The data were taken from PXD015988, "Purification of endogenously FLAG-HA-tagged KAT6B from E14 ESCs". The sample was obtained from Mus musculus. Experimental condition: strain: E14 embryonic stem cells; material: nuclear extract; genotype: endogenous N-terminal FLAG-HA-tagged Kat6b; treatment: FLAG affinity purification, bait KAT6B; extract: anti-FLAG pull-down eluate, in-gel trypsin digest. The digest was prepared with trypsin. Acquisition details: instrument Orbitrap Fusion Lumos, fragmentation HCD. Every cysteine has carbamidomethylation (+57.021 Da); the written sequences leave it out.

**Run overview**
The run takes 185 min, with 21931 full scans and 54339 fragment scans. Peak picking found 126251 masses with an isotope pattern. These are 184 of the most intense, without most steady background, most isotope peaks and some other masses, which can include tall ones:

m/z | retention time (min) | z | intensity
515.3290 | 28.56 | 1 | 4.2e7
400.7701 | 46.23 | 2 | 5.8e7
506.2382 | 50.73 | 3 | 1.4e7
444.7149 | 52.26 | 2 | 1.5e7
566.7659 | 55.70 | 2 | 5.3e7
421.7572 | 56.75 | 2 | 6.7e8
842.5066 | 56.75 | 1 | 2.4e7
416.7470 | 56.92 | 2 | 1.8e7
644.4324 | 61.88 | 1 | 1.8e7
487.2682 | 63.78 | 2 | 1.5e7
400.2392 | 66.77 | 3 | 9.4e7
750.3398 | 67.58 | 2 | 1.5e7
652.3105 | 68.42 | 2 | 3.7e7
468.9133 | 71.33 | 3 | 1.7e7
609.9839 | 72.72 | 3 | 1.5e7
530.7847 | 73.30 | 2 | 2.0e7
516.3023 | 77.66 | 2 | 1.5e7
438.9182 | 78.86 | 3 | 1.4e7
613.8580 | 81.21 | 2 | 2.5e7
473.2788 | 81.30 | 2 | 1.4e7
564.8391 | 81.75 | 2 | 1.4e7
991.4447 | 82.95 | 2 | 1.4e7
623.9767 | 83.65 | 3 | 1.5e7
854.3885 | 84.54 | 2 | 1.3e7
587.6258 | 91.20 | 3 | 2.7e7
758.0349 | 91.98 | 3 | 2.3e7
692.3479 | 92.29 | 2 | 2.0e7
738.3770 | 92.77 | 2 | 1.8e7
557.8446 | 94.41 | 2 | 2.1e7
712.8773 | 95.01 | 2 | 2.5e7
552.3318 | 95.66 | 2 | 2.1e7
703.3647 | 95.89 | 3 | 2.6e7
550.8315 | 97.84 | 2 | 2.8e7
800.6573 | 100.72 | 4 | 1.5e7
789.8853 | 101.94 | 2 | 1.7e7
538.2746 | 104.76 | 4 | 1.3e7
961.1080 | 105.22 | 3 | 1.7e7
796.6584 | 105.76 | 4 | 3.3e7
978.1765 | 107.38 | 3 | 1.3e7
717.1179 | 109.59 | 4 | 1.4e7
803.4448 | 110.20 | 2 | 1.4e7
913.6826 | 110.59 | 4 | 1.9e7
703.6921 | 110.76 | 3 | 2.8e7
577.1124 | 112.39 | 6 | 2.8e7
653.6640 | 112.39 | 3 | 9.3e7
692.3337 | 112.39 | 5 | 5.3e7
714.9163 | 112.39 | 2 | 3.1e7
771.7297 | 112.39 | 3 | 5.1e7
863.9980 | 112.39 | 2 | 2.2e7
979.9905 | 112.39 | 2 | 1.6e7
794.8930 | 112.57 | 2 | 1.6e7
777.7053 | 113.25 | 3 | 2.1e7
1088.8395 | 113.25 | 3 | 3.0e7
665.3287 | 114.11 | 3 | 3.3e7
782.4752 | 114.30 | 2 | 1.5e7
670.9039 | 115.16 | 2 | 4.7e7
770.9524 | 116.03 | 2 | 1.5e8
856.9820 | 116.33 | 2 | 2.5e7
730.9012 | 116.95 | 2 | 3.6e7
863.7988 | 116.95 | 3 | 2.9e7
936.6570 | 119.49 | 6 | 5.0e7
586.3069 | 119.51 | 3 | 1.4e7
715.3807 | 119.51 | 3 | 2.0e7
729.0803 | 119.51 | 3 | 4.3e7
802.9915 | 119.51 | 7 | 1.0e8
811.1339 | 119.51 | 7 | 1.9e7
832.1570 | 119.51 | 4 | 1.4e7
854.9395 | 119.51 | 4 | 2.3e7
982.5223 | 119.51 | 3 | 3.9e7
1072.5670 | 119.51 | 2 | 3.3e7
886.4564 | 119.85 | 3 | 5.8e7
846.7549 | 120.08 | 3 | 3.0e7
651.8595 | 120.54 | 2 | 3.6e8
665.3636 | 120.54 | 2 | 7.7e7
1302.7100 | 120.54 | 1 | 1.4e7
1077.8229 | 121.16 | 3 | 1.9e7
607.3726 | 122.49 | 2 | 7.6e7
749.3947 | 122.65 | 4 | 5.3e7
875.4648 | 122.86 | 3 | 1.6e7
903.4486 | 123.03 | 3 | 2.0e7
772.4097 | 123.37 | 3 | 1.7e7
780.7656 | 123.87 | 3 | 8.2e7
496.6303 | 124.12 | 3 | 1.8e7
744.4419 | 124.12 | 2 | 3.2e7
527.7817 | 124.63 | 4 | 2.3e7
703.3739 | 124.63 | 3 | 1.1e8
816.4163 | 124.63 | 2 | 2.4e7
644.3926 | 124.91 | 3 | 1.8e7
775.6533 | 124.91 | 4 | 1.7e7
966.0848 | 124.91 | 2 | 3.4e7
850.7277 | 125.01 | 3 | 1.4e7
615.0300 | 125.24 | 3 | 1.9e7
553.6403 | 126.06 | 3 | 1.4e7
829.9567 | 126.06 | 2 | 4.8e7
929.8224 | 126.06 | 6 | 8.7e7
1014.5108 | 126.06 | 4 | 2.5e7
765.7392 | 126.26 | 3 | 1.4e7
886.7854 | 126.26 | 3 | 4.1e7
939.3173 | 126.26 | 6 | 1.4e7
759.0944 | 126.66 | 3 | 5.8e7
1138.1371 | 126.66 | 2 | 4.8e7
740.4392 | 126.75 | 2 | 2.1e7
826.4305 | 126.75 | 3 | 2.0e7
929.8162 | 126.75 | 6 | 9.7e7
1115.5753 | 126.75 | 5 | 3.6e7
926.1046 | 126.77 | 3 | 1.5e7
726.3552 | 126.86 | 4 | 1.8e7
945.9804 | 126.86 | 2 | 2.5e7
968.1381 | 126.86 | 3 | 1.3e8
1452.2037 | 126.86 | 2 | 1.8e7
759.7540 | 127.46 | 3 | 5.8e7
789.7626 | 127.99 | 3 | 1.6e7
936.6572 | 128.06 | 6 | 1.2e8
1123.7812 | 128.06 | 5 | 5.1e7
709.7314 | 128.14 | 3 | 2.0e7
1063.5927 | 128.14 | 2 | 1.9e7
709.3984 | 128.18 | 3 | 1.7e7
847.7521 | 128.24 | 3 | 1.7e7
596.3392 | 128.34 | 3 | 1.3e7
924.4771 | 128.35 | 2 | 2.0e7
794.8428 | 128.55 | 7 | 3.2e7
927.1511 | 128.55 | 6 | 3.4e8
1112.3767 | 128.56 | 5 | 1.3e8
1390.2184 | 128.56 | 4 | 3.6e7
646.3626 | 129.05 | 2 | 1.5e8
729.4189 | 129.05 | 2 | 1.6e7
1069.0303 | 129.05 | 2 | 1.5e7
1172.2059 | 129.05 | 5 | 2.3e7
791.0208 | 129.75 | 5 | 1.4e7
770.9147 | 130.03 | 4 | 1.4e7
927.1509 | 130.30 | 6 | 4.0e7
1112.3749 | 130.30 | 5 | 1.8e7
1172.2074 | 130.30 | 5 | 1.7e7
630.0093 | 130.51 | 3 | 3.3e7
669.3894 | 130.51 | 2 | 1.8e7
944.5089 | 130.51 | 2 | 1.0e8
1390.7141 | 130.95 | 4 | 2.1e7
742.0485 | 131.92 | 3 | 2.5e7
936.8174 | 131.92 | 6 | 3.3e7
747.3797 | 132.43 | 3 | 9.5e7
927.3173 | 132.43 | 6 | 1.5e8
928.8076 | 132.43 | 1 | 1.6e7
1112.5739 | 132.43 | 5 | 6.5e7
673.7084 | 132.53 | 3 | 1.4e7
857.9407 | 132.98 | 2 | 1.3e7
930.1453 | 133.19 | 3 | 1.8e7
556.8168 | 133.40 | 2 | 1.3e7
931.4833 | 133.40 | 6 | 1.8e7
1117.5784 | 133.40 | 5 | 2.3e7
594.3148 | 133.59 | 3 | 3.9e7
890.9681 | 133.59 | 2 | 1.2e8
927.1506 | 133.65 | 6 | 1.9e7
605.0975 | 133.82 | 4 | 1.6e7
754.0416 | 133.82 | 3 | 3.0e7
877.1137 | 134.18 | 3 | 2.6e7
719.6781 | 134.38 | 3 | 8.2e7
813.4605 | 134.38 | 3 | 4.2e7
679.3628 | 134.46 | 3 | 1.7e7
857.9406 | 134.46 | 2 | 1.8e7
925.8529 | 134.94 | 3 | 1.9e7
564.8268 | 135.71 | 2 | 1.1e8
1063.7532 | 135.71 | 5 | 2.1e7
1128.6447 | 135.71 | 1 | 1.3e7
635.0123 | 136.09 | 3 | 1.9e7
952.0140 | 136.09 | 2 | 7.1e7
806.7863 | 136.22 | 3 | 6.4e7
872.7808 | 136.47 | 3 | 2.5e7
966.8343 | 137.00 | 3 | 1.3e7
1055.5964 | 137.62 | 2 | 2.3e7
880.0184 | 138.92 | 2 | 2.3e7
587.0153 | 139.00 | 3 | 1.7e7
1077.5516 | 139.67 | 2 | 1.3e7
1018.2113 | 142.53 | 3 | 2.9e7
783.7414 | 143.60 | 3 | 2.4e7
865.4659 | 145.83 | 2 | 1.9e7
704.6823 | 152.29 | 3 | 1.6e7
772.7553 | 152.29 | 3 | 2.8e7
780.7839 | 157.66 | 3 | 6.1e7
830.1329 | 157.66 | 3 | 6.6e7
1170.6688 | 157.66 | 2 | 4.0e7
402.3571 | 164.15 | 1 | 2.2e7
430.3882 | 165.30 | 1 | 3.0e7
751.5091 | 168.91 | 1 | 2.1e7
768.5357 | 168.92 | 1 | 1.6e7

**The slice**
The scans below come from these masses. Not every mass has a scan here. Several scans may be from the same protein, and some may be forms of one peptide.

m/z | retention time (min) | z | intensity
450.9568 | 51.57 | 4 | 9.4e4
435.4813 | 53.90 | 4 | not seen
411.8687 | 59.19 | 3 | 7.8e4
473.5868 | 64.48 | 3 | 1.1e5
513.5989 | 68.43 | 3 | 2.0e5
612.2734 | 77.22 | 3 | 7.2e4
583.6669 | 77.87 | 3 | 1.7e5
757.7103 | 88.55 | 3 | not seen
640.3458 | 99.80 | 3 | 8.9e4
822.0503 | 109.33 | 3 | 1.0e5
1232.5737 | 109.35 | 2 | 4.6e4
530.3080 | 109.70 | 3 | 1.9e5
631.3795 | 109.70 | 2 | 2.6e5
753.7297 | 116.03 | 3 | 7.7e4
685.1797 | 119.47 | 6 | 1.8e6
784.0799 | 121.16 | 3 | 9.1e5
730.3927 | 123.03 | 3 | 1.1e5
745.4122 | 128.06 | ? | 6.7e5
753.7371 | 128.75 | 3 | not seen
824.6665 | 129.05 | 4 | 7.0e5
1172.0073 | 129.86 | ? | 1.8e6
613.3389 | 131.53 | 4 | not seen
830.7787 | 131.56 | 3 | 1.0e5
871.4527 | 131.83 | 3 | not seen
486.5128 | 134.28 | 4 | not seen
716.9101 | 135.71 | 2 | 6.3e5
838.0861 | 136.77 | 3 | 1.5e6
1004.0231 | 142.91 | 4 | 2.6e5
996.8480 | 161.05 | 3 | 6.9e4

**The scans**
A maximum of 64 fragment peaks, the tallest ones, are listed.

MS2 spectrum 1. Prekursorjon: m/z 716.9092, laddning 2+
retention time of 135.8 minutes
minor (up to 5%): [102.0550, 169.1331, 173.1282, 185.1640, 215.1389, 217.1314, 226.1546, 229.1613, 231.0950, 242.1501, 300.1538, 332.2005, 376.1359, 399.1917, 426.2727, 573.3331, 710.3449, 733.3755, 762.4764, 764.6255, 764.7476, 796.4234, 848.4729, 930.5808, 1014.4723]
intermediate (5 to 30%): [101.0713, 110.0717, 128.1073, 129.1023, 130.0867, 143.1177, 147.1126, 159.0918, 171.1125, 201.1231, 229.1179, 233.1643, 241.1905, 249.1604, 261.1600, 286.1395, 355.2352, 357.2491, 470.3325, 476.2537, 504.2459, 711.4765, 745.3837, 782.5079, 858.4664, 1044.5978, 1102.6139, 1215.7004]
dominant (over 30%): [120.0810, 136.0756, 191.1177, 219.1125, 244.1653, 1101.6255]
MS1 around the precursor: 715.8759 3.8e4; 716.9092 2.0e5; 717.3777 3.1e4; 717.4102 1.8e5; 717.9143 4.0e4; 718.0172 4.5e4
Peak annotations: 147.1126 y1 | 244.1653 y2 | 357.2491 y3 | 470.3325 y4 | 711.4765 y6 | 782.5079 y7 | 1044.5978 y9 | 1101.6255 y10 | 219.1125 b2 | 332.2005 b3 | 504.2459 b5 | 129.1023 y1-H2O | 130.0867 y1-NH3 | 226.1546 y2-H2O | 191.1177 a2 | 143.1177 int(LG-CO) | 171.1125 int(LG) | 233.1643 int(FL-CO) | 242.1501 int(LQ) | 261.1600 int(FL) | 286.1395 int(LGD) | 355.2352 int(LQL) | 426.2727 int(ALQL) | 101.0713 Q immonium | 120.0810 F immonium
What it could be:
  AFLGDFALQLLPK (very high)

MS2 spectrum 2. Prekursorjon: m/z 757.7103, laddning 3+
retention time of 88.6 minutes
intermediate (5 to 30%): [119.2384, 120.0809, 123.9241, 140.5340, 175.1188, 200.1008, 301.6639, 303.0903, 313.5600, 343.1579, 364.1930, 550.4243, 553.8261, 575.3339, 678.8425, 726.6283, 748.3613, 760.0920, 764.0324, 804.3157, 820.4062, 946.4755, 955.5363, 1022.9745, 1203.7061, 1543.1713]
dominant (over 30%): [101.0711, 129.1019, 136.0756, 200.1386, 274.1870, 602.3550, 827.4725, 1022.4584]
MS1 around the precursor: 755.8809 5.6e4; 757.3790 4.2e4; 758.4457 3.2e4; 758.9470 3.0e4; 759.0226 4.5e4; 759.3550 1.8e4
Peak annotations: 175.1188 y1 | 827.4725 y7 | 955.5363 y8 | 804.3157 b7 | 101.0711 Q immonium
What it could be:
  CNTEVAEAQQALQPVQQSIR picked at isotope +1 (low)

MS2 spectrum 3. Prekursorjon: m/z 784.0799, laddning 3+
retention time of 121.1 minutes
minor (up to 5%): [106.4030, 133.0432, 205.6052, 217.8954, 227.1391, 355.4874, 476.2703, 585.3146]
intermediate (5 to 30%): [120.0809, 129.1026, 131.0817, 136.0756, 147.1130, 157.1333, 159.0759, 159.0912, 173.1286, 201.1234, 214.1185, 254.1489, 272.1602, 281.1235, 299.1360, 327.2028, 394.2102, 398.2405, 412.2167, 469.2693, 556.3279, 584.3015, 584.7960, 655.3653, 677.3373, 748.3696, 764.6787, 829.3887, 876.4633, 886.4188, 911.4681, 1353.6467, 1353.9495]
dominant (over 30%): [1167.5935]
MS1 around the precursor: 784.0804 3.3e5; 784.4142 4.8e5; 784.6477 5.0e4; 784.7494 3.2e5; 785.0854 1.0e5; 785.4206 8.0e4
Peak annotations: 147.1130 y1 | 829.3887 y7 | 1167.5935 y10 | 584.3015 y10^2 | 1353.6467 y11 | 677.3373 y11^2 | 748.3696 y13^2 | 911.4681 y17^2 | 159.0759 b2 | 272.1602 b3 | 129.1026 y1-H2O | 254.1489 b3-H2O | 412.2167 b5-H2O | 131.0817 a2 | 173.1286 int(LS-CO) | 201.1234 int(LS) | 214.1185 int(AAA) | 327.2028 int(AALA) | 133.0432 C(cam) immonium | 159.0912 W immonium
What it could be:
  SALSAVAALAAAWPQLHQGCSLK (high)

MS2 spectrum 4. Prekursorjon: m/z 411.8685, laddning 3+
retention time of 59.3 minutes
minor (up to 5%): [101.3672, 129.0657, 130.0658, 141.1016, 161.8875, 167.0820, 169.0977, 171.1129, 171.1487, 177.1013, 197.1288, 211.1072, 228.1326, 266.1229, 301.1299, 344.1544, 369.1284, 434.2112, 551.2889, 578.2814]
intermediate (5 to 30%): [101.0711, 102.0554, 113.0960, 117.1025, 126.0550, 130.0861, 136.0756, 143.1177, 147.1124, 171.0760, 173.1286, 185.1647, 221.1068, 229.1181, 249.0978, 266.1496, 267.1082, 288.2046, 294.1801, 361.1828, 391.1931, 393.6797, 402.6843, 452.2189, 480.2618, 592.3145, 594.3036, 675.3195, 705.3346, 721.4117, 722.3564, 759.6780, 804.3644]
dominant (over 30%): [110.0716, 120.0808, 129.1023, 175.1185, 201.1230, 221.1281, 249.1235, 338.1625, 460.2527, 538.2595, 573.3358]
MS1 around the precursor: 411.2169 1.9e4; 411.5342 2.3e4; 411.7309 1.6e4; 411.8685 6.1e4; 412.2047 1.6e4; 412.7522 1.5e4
Peak annotations: 175.1185 y1 | 391.1931 y3 | 538.2595 y4 | 675.3195 y5 | 338.1625 y5^2 | 804.3644 y6 | 402.6843 y6^2 | 452.2189 y7^2 | 393.6797 y6-H2O^2 | 102.0554 a1 | 110.0716 H immonium | 120.0808 F immonium
What it could be:
  ESLVEHFSER picked at isotope +1 (very high)

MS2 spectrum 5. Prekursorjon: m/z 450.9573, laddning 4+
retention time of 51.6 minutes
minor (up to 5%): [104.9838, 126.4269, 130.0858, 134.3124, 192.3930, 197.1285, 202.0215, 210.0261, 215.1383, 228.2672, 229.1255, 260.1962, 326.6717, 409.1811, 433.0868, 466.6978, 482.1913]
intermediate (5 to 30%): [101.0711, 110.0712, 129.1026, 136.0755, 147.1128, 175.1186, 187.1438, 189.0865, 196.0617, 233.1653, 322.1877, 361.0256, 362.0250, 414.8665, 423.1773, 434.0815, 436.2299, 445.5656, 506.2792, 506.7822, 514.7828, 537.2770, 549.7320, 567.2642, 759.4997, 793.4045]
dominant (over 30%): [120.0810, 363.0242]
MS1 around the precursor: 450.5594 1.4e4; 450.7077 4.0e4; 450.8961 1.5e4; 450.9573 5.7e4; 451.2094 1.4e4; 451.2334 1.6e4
Peak annotations: 175.1186 y1 | 322.1877 y2 | 436.2299 y3 | 537.2770 y4 | 482.1913 b5 | 423.1773 b8^2 | 466.6978 b9^2 | 549.7320 b11-H2O^2 | 101.0711 a2 | 409.1811 int(HSPS) | 110.0712 H immonium | 120.0810 F immonium
What it could be:
  GADHTPEHSPSFTNFR picked at isotope +1 (high)

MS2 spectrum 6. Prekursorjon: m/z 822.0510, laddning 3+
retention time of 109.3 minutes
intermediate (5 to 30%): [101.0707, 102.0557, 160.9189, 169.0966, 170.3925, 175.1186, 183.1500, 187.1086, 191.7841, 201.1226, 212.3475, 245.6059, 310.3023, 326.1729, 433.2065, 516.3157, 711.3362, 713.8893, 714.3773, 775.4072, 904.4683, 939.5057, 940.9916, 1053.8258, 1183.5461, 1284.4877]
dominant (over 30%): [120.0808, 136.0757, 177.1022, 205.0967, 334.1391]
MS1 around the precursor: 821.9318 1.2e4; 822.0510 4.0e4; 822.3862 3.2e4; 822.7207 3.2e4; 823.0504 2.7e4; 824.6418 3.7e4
Peak annotations: 516.3157 y4 | 775.4072 y6 | 205.0967 b2 | 334.1391 b3 | 433.2065 b4 | 177.1022 a2 | 326.1729 int(PID) | 101.0707 Q immonium | 102.0557 E immonium | 120.0808 F immonium | 136.0757 Y immonium
What it could be:
  GFEVVYM[Oxidation]TEPIDEYCVQQLK (high)

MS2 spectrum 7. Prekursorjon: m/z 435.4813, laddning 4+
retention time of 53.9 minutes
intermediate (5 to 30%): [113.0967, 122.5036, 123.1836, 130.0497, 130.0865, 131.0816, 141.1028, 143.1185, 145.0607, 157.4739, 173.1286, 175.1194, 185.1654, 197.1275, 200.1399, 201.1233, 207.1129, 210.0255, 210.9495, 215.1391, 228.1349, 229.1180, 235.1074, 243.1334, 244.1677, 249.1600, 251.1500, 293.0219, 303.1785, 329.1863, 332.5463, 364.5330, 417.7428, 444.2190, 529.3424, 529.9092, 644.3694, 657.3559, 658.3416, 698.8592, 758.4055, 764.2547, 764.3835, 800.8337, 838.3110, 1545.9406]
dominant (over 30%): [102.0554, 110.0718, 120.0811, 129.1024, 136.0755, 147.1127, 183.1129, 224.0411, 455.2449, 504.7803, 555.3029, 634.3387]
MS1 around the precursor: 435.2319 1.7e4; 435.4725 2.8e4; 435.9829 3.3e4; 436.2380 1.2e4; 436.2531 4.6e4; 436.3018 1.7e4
Peak annotations: 175.1194 y1 | 455.2449 y7^2 | 504.7803 y8^2 | 555.3029 y9^2 | 634.3387 y11^2 | 698.8592 y12^2 | 229.1180 b2 | 102.0554 a1 | 201.1233 a2 | 110.0718 H immonium
What it could be:
  EVIESATVCHLRPAR picked at isotope +1 (very high)

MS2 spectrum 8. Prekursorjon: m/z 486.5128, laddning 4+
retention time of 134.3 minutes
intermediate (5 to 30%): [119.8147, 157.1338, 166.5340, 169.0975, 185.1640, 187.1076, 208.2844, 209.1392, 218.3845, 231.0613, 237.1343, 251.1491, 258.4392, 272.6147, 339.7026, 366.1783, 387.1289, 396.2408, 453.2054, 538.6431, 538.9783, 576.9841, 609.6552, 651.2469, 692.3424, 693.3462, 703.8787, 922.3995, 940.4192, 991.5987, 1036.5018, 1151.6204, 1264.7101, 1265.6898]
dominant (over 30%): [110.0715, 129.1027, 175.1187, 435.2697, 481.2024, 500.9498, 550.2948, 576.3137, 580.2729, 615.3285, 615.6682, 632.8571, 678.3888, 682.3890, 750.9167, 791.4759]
Peak annotations: 175.1187 y1 | 435.2697 y3 | 550.2948 y4 | 678.3888 y5 | 339.7026 y5^2 | 791.4759 y6 | 396.2408 y6^2 | 991.5987 y8 | 1151.6204 y9 | 576.3137 y9^2 | 1264.7101 y10 | 632.8571 y10^2 | 682.3890 y11^2 | 750.9167 y12^2 | 500.9498 y12^3 | 538.6431 y13^3 | 576.9841 y14^3 | 615.3285 y15^3 | 580.2729 b5 | 187.1076 a2 | 209.1392 int(HV-CO) | 231.0613 int(DD) | 237.1343 int(HV) | 251.1491 int(IH) | 366.1783 int(DIH) | 481.2024 int(DDIH) | 110.0715 H immonium | 538.9783 y13^3 13C | 615.6682 y15^3 13C
What it could be:
  VDDIHVICSLLKDFLR (very high)

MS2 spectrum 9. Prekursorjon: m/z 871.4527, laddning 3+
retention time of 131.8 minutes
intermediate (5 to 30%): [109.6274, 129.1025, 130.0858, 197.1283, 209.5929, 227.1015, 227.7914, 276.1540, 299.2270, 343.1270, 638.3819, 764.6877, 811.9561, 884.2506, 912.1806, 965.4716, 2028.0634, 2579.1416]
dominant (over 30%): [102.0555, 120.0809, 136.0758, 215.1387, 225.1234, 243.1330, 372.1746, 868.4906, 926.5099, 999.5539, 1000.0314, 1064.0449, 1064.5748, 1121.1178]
Peak annotations: 811.9561 y15^2 | 868.4906 y16^2 | 999.5539 y18^2 | 1064.0449 y19^2 | 243.1330 b2 | 372.1746 b3 | 965.4716 b17^2 | 225.1234 b2-H2O | 102.0555 a1 | 215.1387 a2 | 120.0809 F immonium
What it could be:
  ELELEFDLGNLLASDRNPPTVLR picked at isotope +1 (very low)
  ELELEFDLGN[Deamidated]LLASDRNPPTVLR (very low)
  ELELEFDLGNLLASDRN[Deamidated]PPTVLR (very low)

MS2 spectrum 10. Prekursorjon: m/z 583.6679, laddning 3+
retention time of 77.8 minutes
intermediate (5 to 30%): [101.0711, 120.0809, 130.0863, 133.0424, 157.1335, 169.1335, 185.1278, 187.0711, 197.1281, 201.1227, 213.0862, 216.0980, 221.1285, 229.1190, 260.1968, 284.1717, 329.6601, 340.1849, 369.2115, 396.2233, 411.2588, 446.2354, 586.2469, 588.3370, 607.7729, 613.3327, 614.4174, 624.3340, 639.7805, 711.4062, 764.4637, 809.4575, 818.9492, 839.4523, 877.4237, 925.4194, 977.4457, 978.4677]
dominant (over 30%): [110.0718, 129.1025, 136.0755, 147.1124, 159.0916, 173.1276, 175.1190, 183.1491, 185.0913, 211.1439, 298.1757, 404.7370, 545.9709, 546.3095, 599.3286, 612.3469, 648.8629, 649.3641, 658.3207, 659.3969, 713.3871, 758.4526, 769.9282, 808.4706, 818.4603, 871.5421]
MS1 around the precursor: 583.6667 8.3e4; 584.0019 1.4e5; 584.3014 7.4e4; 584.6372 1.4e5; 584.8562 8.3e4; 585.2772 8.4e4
Peak annotations: 175.1190 y1 | 839.4523 y7 | 599.3286 y10^2 | 648.8629 y11^2 | 713.3871 y12^2 | 769.9282 y13^2 | 818.4603 y14^2 | 545.9709 y14^3 | 211.1439 b2 | 809.4575 y14-H2O^2 | 183.1491 a2 | 340.1849 int(PLE) | 546.3095 y14^3 13C | 649.3641 y11^2 13C
What it could be:
  LPLEVTTRPIEEPVR (very high)

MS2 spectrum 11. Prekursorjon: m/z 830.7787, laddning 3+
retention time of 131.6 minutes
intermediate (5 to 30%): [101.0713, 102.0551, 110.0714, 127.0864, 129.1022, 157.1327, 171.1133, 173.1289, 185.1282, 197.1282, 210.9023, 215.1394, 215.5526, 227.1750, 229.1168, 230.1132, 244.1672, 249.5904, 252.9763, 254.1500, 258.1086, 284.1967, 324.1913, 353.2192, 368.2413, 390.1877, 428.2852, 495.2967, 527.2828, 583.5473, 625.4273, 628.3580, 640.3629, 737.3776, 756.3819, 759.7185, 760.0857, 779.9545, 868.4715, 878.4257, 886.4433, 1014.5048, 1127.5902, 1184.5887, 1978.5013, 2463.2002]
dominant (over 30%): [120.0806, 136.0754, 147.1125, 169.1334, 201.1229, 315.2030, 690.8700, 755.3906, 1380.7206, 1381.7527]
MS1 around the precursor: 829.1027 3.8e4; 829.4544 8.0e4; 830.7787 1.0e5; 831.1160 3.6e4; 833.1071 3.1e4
Peak annotations: 147.1125 y1 | 315.2030 y3 | 428.2852 y4 | 628.3580 y6 | 886.4433 y8 | 1014.5048 y9 | 1127.5902 y10 | 1380.7206 y13 | 690.8700 y13^2 | 229.1168 b2 | 755.3906 b8 | 868.4715 b9 | 129.1022 y1-H2O | 324.1913 b3-H2O | 737.3776 b8-H2O | 102.0551 a1 | 201.1229 a2 | 157.1327 int(LA-CO) | 169.1334 int(PV-CO) | 171.1133 int(GL) | 185.1282 int(LA) | 197.1282 int(PV) | 227.1750 int(IL) | 230.1132 int(QE-CO) | 254.1500 int(PVG) | 258.1086 int(QE) | 284.1967 int(VLA) | 101.0713 Q immonium
What it could be:
  EVLAEAAAILEPVGLQEEAELPAK (high)

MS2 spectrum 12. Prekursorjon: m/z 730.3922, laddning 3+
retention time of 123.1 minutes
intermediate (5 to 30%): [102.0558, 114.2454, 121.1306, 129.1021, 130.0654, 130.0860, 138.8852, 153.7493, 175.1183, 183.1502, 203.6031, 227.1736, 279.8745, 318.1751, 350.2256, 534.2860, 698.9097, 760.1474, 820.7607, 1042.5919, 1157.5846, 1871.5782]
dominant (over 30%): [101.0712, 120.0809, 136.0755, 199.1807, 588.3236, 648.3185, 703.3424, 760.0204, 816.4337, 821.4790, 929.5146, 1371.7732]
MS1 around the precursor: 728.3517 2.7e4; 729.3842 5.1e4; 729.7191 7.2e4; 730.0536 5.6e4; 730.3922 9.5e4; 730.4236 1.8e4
Peak annotations: 175.1183 y1 | 588.3236 y4 | 703.3424 y5 | 816.4337 y6 | 929.5146 y7 | 1042.5919 y8 | 1371.7732 y11 | 227.1736 b2 | 199.1807 a2 | 101.0712 Q immonium | 102.0558 E immonium | 136.0755 Y immonium
What it could be:
  LLQNCWSELLILDHIYR picked at isotope +3 (high)

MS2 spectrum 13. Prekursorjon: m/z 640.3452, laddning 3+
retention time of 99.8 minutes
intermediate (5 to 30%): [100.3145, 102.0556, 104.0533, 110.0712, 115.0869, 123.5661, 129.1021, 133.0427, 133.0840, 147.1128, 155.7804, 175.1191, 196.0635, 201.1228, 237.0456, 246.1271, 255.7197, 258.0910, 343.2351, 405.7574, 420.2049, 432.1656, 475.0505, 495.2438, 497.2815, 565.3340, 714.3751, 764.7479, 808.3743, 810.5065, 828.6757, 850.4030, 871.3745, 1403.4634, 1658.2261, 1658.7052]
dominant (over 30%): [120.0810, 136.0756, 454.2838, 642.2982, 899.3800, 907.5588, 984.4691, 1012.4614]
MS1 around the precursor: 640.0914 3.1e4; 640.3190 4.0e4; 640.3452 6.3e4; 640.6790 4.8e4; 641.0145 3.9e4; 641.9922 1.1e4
Peak annotations: 147.1128 y1 | 343.2351 y3 | 810.5065 y8 | 405.7574 y8^2 | 907.5588 y9 | 454.2838 y9^2 | 432.1656 b3 | 642.2982 b5 | 899.3800 b7 | 1012.4614 b8 | 129.1021 y1-H2O | 984.4691 a8 | 258.0910 int(CP) | 565.3340 int(PPLVGT) | 133.0427 C(cam) immonium
What it could be:
  DRCPLPCIPPLVGTPVK (high)

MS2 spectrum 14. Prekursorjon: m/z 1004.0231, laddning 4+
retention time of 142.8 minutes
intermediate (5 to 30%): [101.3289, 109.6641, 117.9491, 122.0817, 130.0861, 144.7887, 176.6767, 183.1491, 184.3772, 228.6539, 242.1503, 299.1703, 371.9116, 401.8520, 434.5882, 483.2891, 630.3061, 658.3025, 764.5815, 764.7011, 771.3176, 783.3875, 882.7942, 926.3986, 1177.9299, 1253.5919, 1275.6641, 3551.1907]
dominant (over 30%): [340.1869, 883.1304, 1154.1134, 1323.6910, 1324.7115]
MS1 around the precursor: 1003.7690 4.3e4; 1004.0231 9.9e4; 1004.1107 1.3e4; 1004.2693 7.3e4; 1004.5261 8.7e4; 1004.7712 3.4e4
Peak annotations: 1154.1134 y21^2 | 1323.6910 y24^2 | 882.7942 y24^3 | 299.1703 b3 | 483.2891 b5 | 1253.5919 b13 | 242.1503 int(AVA) | 340.1869 int(LPE) | 883.1304 y24^3 13C
What it could be:
  QAVALPEPSTSDGLPIEPDTTATSPSHETIDLLVQILR picked at isotope +1 (low)

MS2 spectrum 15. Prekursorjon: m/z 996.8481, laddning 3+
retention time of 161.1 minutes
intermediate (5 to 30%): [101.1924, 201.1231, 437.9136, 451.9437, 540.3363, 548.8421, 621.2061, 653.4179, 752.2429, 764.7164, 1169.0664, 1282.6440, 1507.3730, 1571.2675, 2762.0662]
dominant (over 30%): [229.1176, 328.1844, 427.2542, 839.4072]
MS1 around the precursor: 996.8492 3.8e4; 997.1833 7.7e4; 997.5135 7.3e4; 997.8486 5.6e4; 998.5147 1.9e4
Peak annotations: 839.4072 y7 | 229.1176 b2 | 328.1844 b3 | 427.2542 b4 | 540.3363 b5 | 653.4179 b6 | 201.1231 a2
What it could be:
  DLVVLLFETALLSSGFSLEDPQTHSNR (low)

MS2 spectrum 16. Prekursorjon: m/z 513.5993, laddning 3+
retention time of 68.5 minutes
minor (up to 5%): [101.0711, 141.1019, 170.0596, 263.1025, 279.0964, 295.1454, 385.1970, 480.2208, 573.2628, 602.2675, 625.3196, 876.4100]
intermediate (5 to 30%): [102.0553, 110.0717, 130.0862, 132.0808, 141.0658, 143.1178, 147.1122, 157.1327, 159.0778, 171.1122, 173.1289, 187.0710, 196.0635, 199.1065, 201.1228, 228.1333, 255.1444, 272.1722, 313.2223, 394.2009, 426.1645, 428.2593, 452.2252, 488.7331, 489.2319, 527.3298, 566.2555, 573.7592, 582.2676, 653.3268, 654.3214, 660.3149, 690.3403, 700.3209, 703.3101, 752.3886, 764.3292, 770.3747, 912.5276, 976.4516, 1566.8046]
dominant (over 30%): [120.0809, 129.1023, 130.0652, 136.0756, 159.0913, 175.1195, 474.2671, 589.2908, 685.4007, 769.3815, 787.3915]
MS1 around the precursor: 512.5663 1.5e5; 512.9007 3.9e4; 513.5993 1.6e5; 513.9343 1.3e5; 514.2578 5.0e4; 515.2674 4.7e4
Peak annotations: 175.1195 y1 | 272.1722 y2 | 474.2671 y4 | 589.2908 y5 | 295.1454 y5^2 | 690.3403 y6 | 787.3915 y7 | 394.2009 y7^2 | 653.3268 b5 | 752.3886 b6 | 255.1444 y2-NH3 | 769.3815 y7-H2O | 770.3747 y7-NH3 | 385.1970 y7-H2O^2 | 426.1645 int(FDY) | 120.0809 F immonium | 136.0756 Y immonium
What it could be:
  VKFDYVPTDTTPR (very high)

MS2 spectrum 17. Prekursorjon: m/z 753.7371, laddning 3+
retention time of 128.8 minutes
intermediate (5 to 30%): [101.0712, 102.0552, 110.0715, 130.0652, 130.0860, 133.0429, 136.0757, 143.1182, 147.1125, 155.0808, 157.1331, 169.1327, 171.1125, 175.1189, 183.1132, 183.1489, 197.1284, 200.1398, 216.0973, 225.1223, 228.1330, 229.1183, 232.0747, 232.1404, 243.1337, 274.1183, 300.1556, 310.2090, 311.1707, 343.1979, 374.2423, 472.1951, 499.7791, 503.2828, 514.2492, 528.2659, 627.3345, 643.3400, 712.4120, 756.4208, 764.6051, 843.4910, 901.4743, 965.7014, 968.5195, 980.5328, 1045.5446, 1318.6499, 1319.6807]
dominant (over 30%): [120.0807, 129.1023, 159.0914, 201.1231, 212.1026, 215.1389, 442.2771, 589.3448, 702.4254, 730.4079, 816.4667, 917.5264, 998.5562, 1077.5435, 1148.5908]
Peak annotations: 175.1189 y1 | 232.1404 y2 | 442.2771 y4 | 589.3448 y5 | 702.4254 y6 | 816.4667 y7 | 917.5264 y8 | 1077.5435 y9 | 1148.5908 y10 | 243.1337 b2 | 712.4120 b6 | 998.5562 b9 | 499.7791 b9^2 | 225.1223 b2-H2O | 980.5328 b9-H2O | 102.0552 a1 | 215.1389 a2 | 143.1182 int(LG-CO) | 171.1125 int(LG) | 200.1398 int(NI-CO) | 201.1231 int(LD-CO) | 216.0973 int(QS) | 228.1330 int(NI) | 229.1183 int(LD) | 232.0747 int(AC) | 343.1979 int(SAIA) | 101.0712 Q immonium | 120.0807 F immonium | 133.0429 C(cam) immonium
What it could be:
  ELLDKIQSAIACTNIFPLGR (high)

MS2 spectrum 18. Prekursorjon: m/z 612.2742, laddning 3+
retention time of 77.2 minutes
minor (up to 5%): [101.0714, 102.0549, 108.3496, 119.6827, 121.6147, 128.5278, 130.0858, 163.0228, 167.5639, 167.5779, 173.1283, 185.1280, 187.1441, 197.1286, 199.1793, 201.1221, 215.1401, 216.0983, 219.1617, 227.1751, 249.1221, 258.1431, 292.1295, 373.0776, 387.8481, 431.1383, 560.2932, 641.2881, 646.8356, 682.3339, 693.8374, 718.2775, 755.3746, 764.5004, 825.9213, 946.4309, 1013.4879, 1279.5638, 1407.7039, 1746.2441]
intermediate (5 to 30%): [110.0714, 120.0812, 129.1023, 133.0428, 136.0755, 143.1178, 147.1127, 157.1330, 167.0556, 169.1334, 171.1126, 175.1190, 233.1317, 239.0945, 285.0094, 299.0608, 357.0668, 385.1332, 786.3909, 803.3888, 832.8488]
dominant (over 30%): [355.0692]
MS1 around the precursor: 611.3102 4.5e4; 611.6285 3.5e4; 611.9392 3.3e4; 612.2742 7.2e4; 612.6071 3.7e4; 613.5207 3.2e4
Peak annotations: 147.1127 y1 | 560.2932 y4 | 786.3909 y6 | 946.4309 y7 | 1279.5638 y9 | 171.1126 b2 | 129.1023 y1-H2O | 130.0858 y1-NH3 | 143.1178 a2 | 102.0549 E immonium | 120.0812 F immonium | 133.0428 C(cam) immonium
What it could be:
  AVPDGDWFCPECRPK picked at isotope +1 (high)

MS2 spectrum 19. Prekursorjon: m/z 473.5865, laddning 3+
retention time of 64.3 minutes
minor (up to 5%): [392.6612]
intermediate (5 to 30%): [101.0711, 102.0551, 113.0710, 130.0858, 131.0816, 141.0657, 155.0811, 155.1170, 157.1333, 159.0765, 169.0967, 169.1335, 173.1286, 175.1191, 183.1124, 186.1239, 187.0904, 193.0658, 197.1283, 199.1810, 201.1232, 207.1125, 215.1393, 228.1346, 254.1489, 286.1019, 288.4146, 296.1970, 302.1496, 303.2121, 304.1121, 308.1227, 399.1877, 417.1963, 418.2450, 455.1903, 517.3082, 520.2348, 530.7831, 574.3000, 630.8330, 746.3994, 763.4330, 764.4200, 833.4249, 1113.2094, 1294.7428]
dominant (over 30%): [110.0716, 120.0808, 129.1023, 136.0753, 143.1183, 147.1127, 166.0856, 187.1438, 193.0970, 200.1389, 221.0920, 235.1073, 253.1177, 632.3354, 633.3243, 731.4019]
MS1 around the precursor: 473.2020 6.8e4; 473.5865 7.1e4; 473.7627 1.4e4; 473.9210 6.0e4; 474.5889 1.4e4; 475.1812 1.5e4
Peak annotations: 147.1127 y1 | 303.2121 y2 | 418.2450 y3 | 517.3082 y4 | 632.3354 y5 | 731.4019 y6 | 530.7831 y9^2 | 574.3000 y10^2 | 159.0765 b2 | 129.1023 y1-H2O | 130.0858 y1-NH3 | 141.0657 b2-H2O | 254.1489 b3-H2O | 131.0816 a2 | 286.1019 int(SDT-H2O) | 304.1121 int(SDT) | 417.1963 int(TISD)
What it could be:
  GTISDTIVDVDRK (very high)

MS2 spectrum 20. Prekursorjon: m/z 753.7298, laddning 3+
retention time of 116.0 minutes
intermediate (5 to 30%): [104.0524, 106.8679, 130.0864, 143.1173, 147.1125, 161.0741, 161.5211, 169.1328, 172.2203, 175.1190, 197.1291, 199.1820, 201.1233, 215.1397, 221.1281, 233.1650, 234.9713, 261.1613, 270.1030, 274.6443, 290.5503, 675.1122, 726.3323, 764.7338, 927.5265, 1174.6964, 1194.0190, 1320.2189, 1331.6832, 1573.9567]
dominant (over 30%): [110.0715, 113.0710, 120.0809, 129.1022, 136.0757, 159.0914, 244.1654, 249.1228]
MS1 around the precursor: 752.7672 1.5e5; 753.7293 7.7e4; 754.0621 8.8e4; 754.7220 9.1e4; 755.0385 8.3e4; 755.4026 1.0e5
Peak annotations: nothing assigned
What it could be: none found

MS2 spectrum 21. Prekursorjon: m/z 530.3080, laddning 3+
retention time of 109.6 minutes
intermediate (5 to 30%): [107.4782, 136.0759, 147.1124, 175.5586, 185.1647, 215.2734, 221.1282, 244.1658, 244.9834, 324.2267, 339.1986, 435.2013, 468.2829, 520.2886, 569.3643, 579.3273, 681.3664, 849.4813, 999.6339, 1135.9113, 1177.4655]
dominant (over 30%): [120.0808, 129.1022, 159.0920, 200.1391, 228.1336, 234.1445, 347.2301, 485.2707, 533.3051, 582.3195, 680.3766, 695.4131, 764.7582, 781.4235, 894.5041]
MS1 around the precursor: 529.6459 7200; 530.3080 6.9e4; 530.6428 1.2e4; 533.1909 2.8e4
Peak annotations: 147.1124 y1 | 234.1445 y2 | 347.2301 y3 | 533.3051 y4 | 680.3766 y5 | 781.4235 y6 | 894.5041 y7 | 228.1336 b2 | 485.2707 b4 | 582.3195 b5 | 695.4131 b6 | 129.1022 y1-H2O | 339.1986 b3-NH3 | 520.2886 b9-NH3^2 | 200.1391 a2 | 324.2267 int(PLL) | 435.2013 int(TFW) | 468.2829 int(LKEP) | 120.0808 F immonium | 159.0920 W immonium
What it could be:
  NLKEPLLTFWLSK (very high)

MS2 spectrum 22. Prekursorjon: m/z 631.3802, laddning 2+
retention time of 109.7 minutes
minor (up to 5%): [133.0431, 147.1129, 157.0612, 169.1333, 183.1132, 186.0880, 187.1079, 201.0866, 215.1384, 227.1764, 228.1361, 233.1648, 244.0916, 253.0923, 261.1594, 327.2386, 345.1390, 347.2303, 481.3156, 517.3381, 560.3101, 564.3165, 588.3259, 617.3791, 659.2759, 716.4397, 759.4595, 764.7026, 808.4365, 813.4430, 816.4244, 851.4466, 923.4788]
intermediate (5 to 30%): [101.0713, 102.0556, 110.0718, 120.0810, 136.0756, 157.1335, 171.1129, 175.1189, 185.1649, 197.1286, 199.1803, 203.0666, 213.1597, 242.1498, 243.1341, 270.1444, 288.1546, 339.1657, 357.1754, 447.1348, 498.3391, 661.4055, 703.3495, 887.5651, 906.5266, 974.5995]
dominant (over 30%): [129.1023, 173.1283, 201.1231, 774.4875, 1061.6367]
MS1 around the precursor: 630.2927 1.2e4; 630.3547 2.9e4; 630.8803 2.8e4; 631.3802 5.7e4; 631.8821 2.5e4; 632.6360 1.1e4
Peak annotations: 175.1189 y1 | 498.3391 y4 | 661.4055 y5 | 774.4875 y6 | 887.5651 y7 | 974.5995 y8 | 1061.6367 y9 | 201.1231 b2 | 288.1546 b3 | 481.3156 y4-NH3 | 183.1132 b2-H2O | 270.1444 b3-H2O | 357.1754 b4-H2O | 173.1283 a2 | 187.1079 int(VS) | 199.1803 int(IL-CO) | 227.1764 int(IL) | 136.0756 Y immonium
What it could be:
  TVSSILYPLLR (very high)

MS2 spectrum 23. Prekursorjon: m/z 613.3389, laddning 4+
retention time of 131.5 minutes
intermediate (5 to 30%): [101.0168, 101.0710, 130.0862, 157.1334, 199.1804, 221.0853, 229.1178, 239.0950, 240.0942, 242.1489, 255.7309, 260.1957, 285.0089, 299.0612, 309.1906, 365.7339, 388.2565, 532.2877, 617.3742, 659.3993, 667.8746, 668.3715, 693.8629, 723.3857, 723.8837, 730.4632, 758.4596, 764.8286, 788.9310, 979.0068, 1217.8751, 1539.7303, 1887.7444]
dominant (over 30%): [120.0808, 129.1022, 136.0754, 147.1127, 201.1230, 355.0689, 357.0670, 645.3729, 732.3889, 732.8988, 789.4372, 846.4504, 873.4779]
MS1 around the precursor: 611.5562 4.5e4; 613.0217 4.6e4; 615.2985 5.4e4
Peak annotations: 147.1127 y1 | 260.1957 y2 | 388.2565 y4 | 659.3993 y7 | 667.8746 y12^2 | 732.3889 y13^2 | 788.9310 y14^2 | 846.4504 y15^2 | 532.2877 b4 | 645.3729 b5 | 758.4596 b6 | 873.4779 b7 | 693.8629 b11^2 | 129.1022 y1-H2O | 130.0862 y1-NH3 | 723.3857 y13-H2O^2 | 723.8837 y13-NH3^2 | 617.3742 a5 | 730.4632 a6 | 201.1230 int(LD-CO) | 229.1178 int(LD) | 242.1489 int(LGA) | 101.0710 Q immonium | 120.0808 F immonium | 136.0754 Y immonium | 668.3715 y12^2 13C | 789.4372 y14^2 13C
What it could be:
  LRDFLLDIEDRIYQGTLGAIK picked at isotope +1 (very high)

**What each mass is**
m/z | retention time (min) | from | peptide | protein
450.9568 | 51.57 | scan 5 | GADHTPEHSPSFTNFR picked at isotope +1 | Baz1a
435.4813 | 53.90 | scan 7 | EVIESATVCHLRPAR picked at isotope +1 | Shprh
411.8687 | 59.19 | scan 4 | ESLVEHFSER picked at isotope +1 | Shprh
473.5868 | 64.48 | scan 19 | GTISDTIVDVDRK | Dhrs7b
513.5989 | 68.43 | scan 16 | VKFDYVPTDTTPR | Morc2a
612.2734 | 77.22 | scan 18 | AVPDGDWFCPECRPK picked at isotope +1 | Baz1a
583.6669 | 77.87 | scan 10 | LPLEVTTRPIEEPVR | Morc2a
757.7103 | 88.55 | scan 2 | CNTEVAEAQQALQPVQQSIR picked at isotope +1 (uncertain) | Shprh, if the peptide is right
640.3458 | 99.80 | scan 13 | DRCPLPCIPPLVGTPVK | Racgap1
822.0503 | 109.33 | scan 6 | GFEVVYM[Oxidation]TEPIDEYCVQQLK | Hsp90ab1
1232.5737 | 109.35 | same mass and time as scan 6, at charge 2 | GFEVVYM[Oxidation]TEPIDEYCVQQLK | Hsp90ab1
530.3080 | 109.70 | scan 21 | NLKEPLLTFWLSK | Racgap1
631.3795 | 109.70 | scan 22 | TVSSILYPLLR | Shprh
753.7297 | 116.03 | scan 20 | not assigned | -
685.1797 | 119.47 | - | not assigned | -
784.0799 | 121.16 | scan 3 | SALSAVAALAAAWPQLHQGCSLK | Baz1a
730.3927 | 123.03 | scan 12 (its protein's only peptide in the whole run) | LLQNCWSELLILDHIYR picked at isotope +3 | Nr5a2 (rests on one peptide)
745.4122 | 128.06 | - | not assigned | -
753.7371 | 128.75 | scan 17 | ELLDKIQSAIACTNIFPLGR | Baz1a
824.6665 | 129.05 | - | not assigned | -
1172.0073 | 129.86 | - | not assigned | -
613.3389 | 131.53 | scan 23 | LRDFLLDIEDRIYQGTLGAIK picked at isotope +1 | Baz1a
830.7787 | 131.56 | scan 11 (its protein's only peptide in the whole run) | EVLAEAAAILEPVGLQEEAELPAK | Zwint (rests on one peptide)
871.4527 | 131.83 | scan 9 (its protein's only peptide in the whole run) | ELELEFDLGNLLASDRNPPTVLR picked at isotope +1 (only a guess) | Rrs1, if the peptide is right (rests on one peptide)
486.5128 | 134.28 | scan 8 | VDDIHVICSLLKDFLR | Racgap1
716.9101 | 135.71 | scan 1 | AFLGDFALQLLPK | Shprh
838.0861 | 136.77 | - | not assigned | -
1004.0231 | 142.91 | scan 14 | QAVALPEPSTSDGLPIEPDTTATSPSHETIDLLVQILR picked at isotope +1 (uncertain) | Morc2a, if the peptide is right
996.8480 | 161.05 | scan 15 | DLVVLLFETALLSSGFSLEDPQTHSNR (uncertain) | Hsp90ab1, if the peptide is right

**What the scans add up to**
- Scans 1, 4, 7 and 22: 4 peptides of E3 ubiquitin-protein ligase SHPRH (Shprh, Q7TPQ3). These scans cover residues 106-128, 957-967 and 1212-1226 of its 1674 residues. Scan 2 may belong here too.
- Scans 3, 5, 17, 18 and 23: 5 peptides of Bromodomain adjacent to zinc finger domain protein 1A (Baz1a, O88379). These scans cover residues 519-541, 790-809, 981-1001, 1185-1199 and 1362-1377 of its 1555 residues.
- Scans 8, 13 and 21: 3 peptides of Rac GTPase-activating protein 1 (Racgap1, Q9WVM1). These scans cover residues 330-346 and 413-441 of its 628 residues.
- Scans 10 and 16: 2 peptides of ATPase MORC2A (Morc2a, Q69ZX6). These scans cover residues 593-607 and 824-836 of its 1030 residues. Scan 14 may belong here too.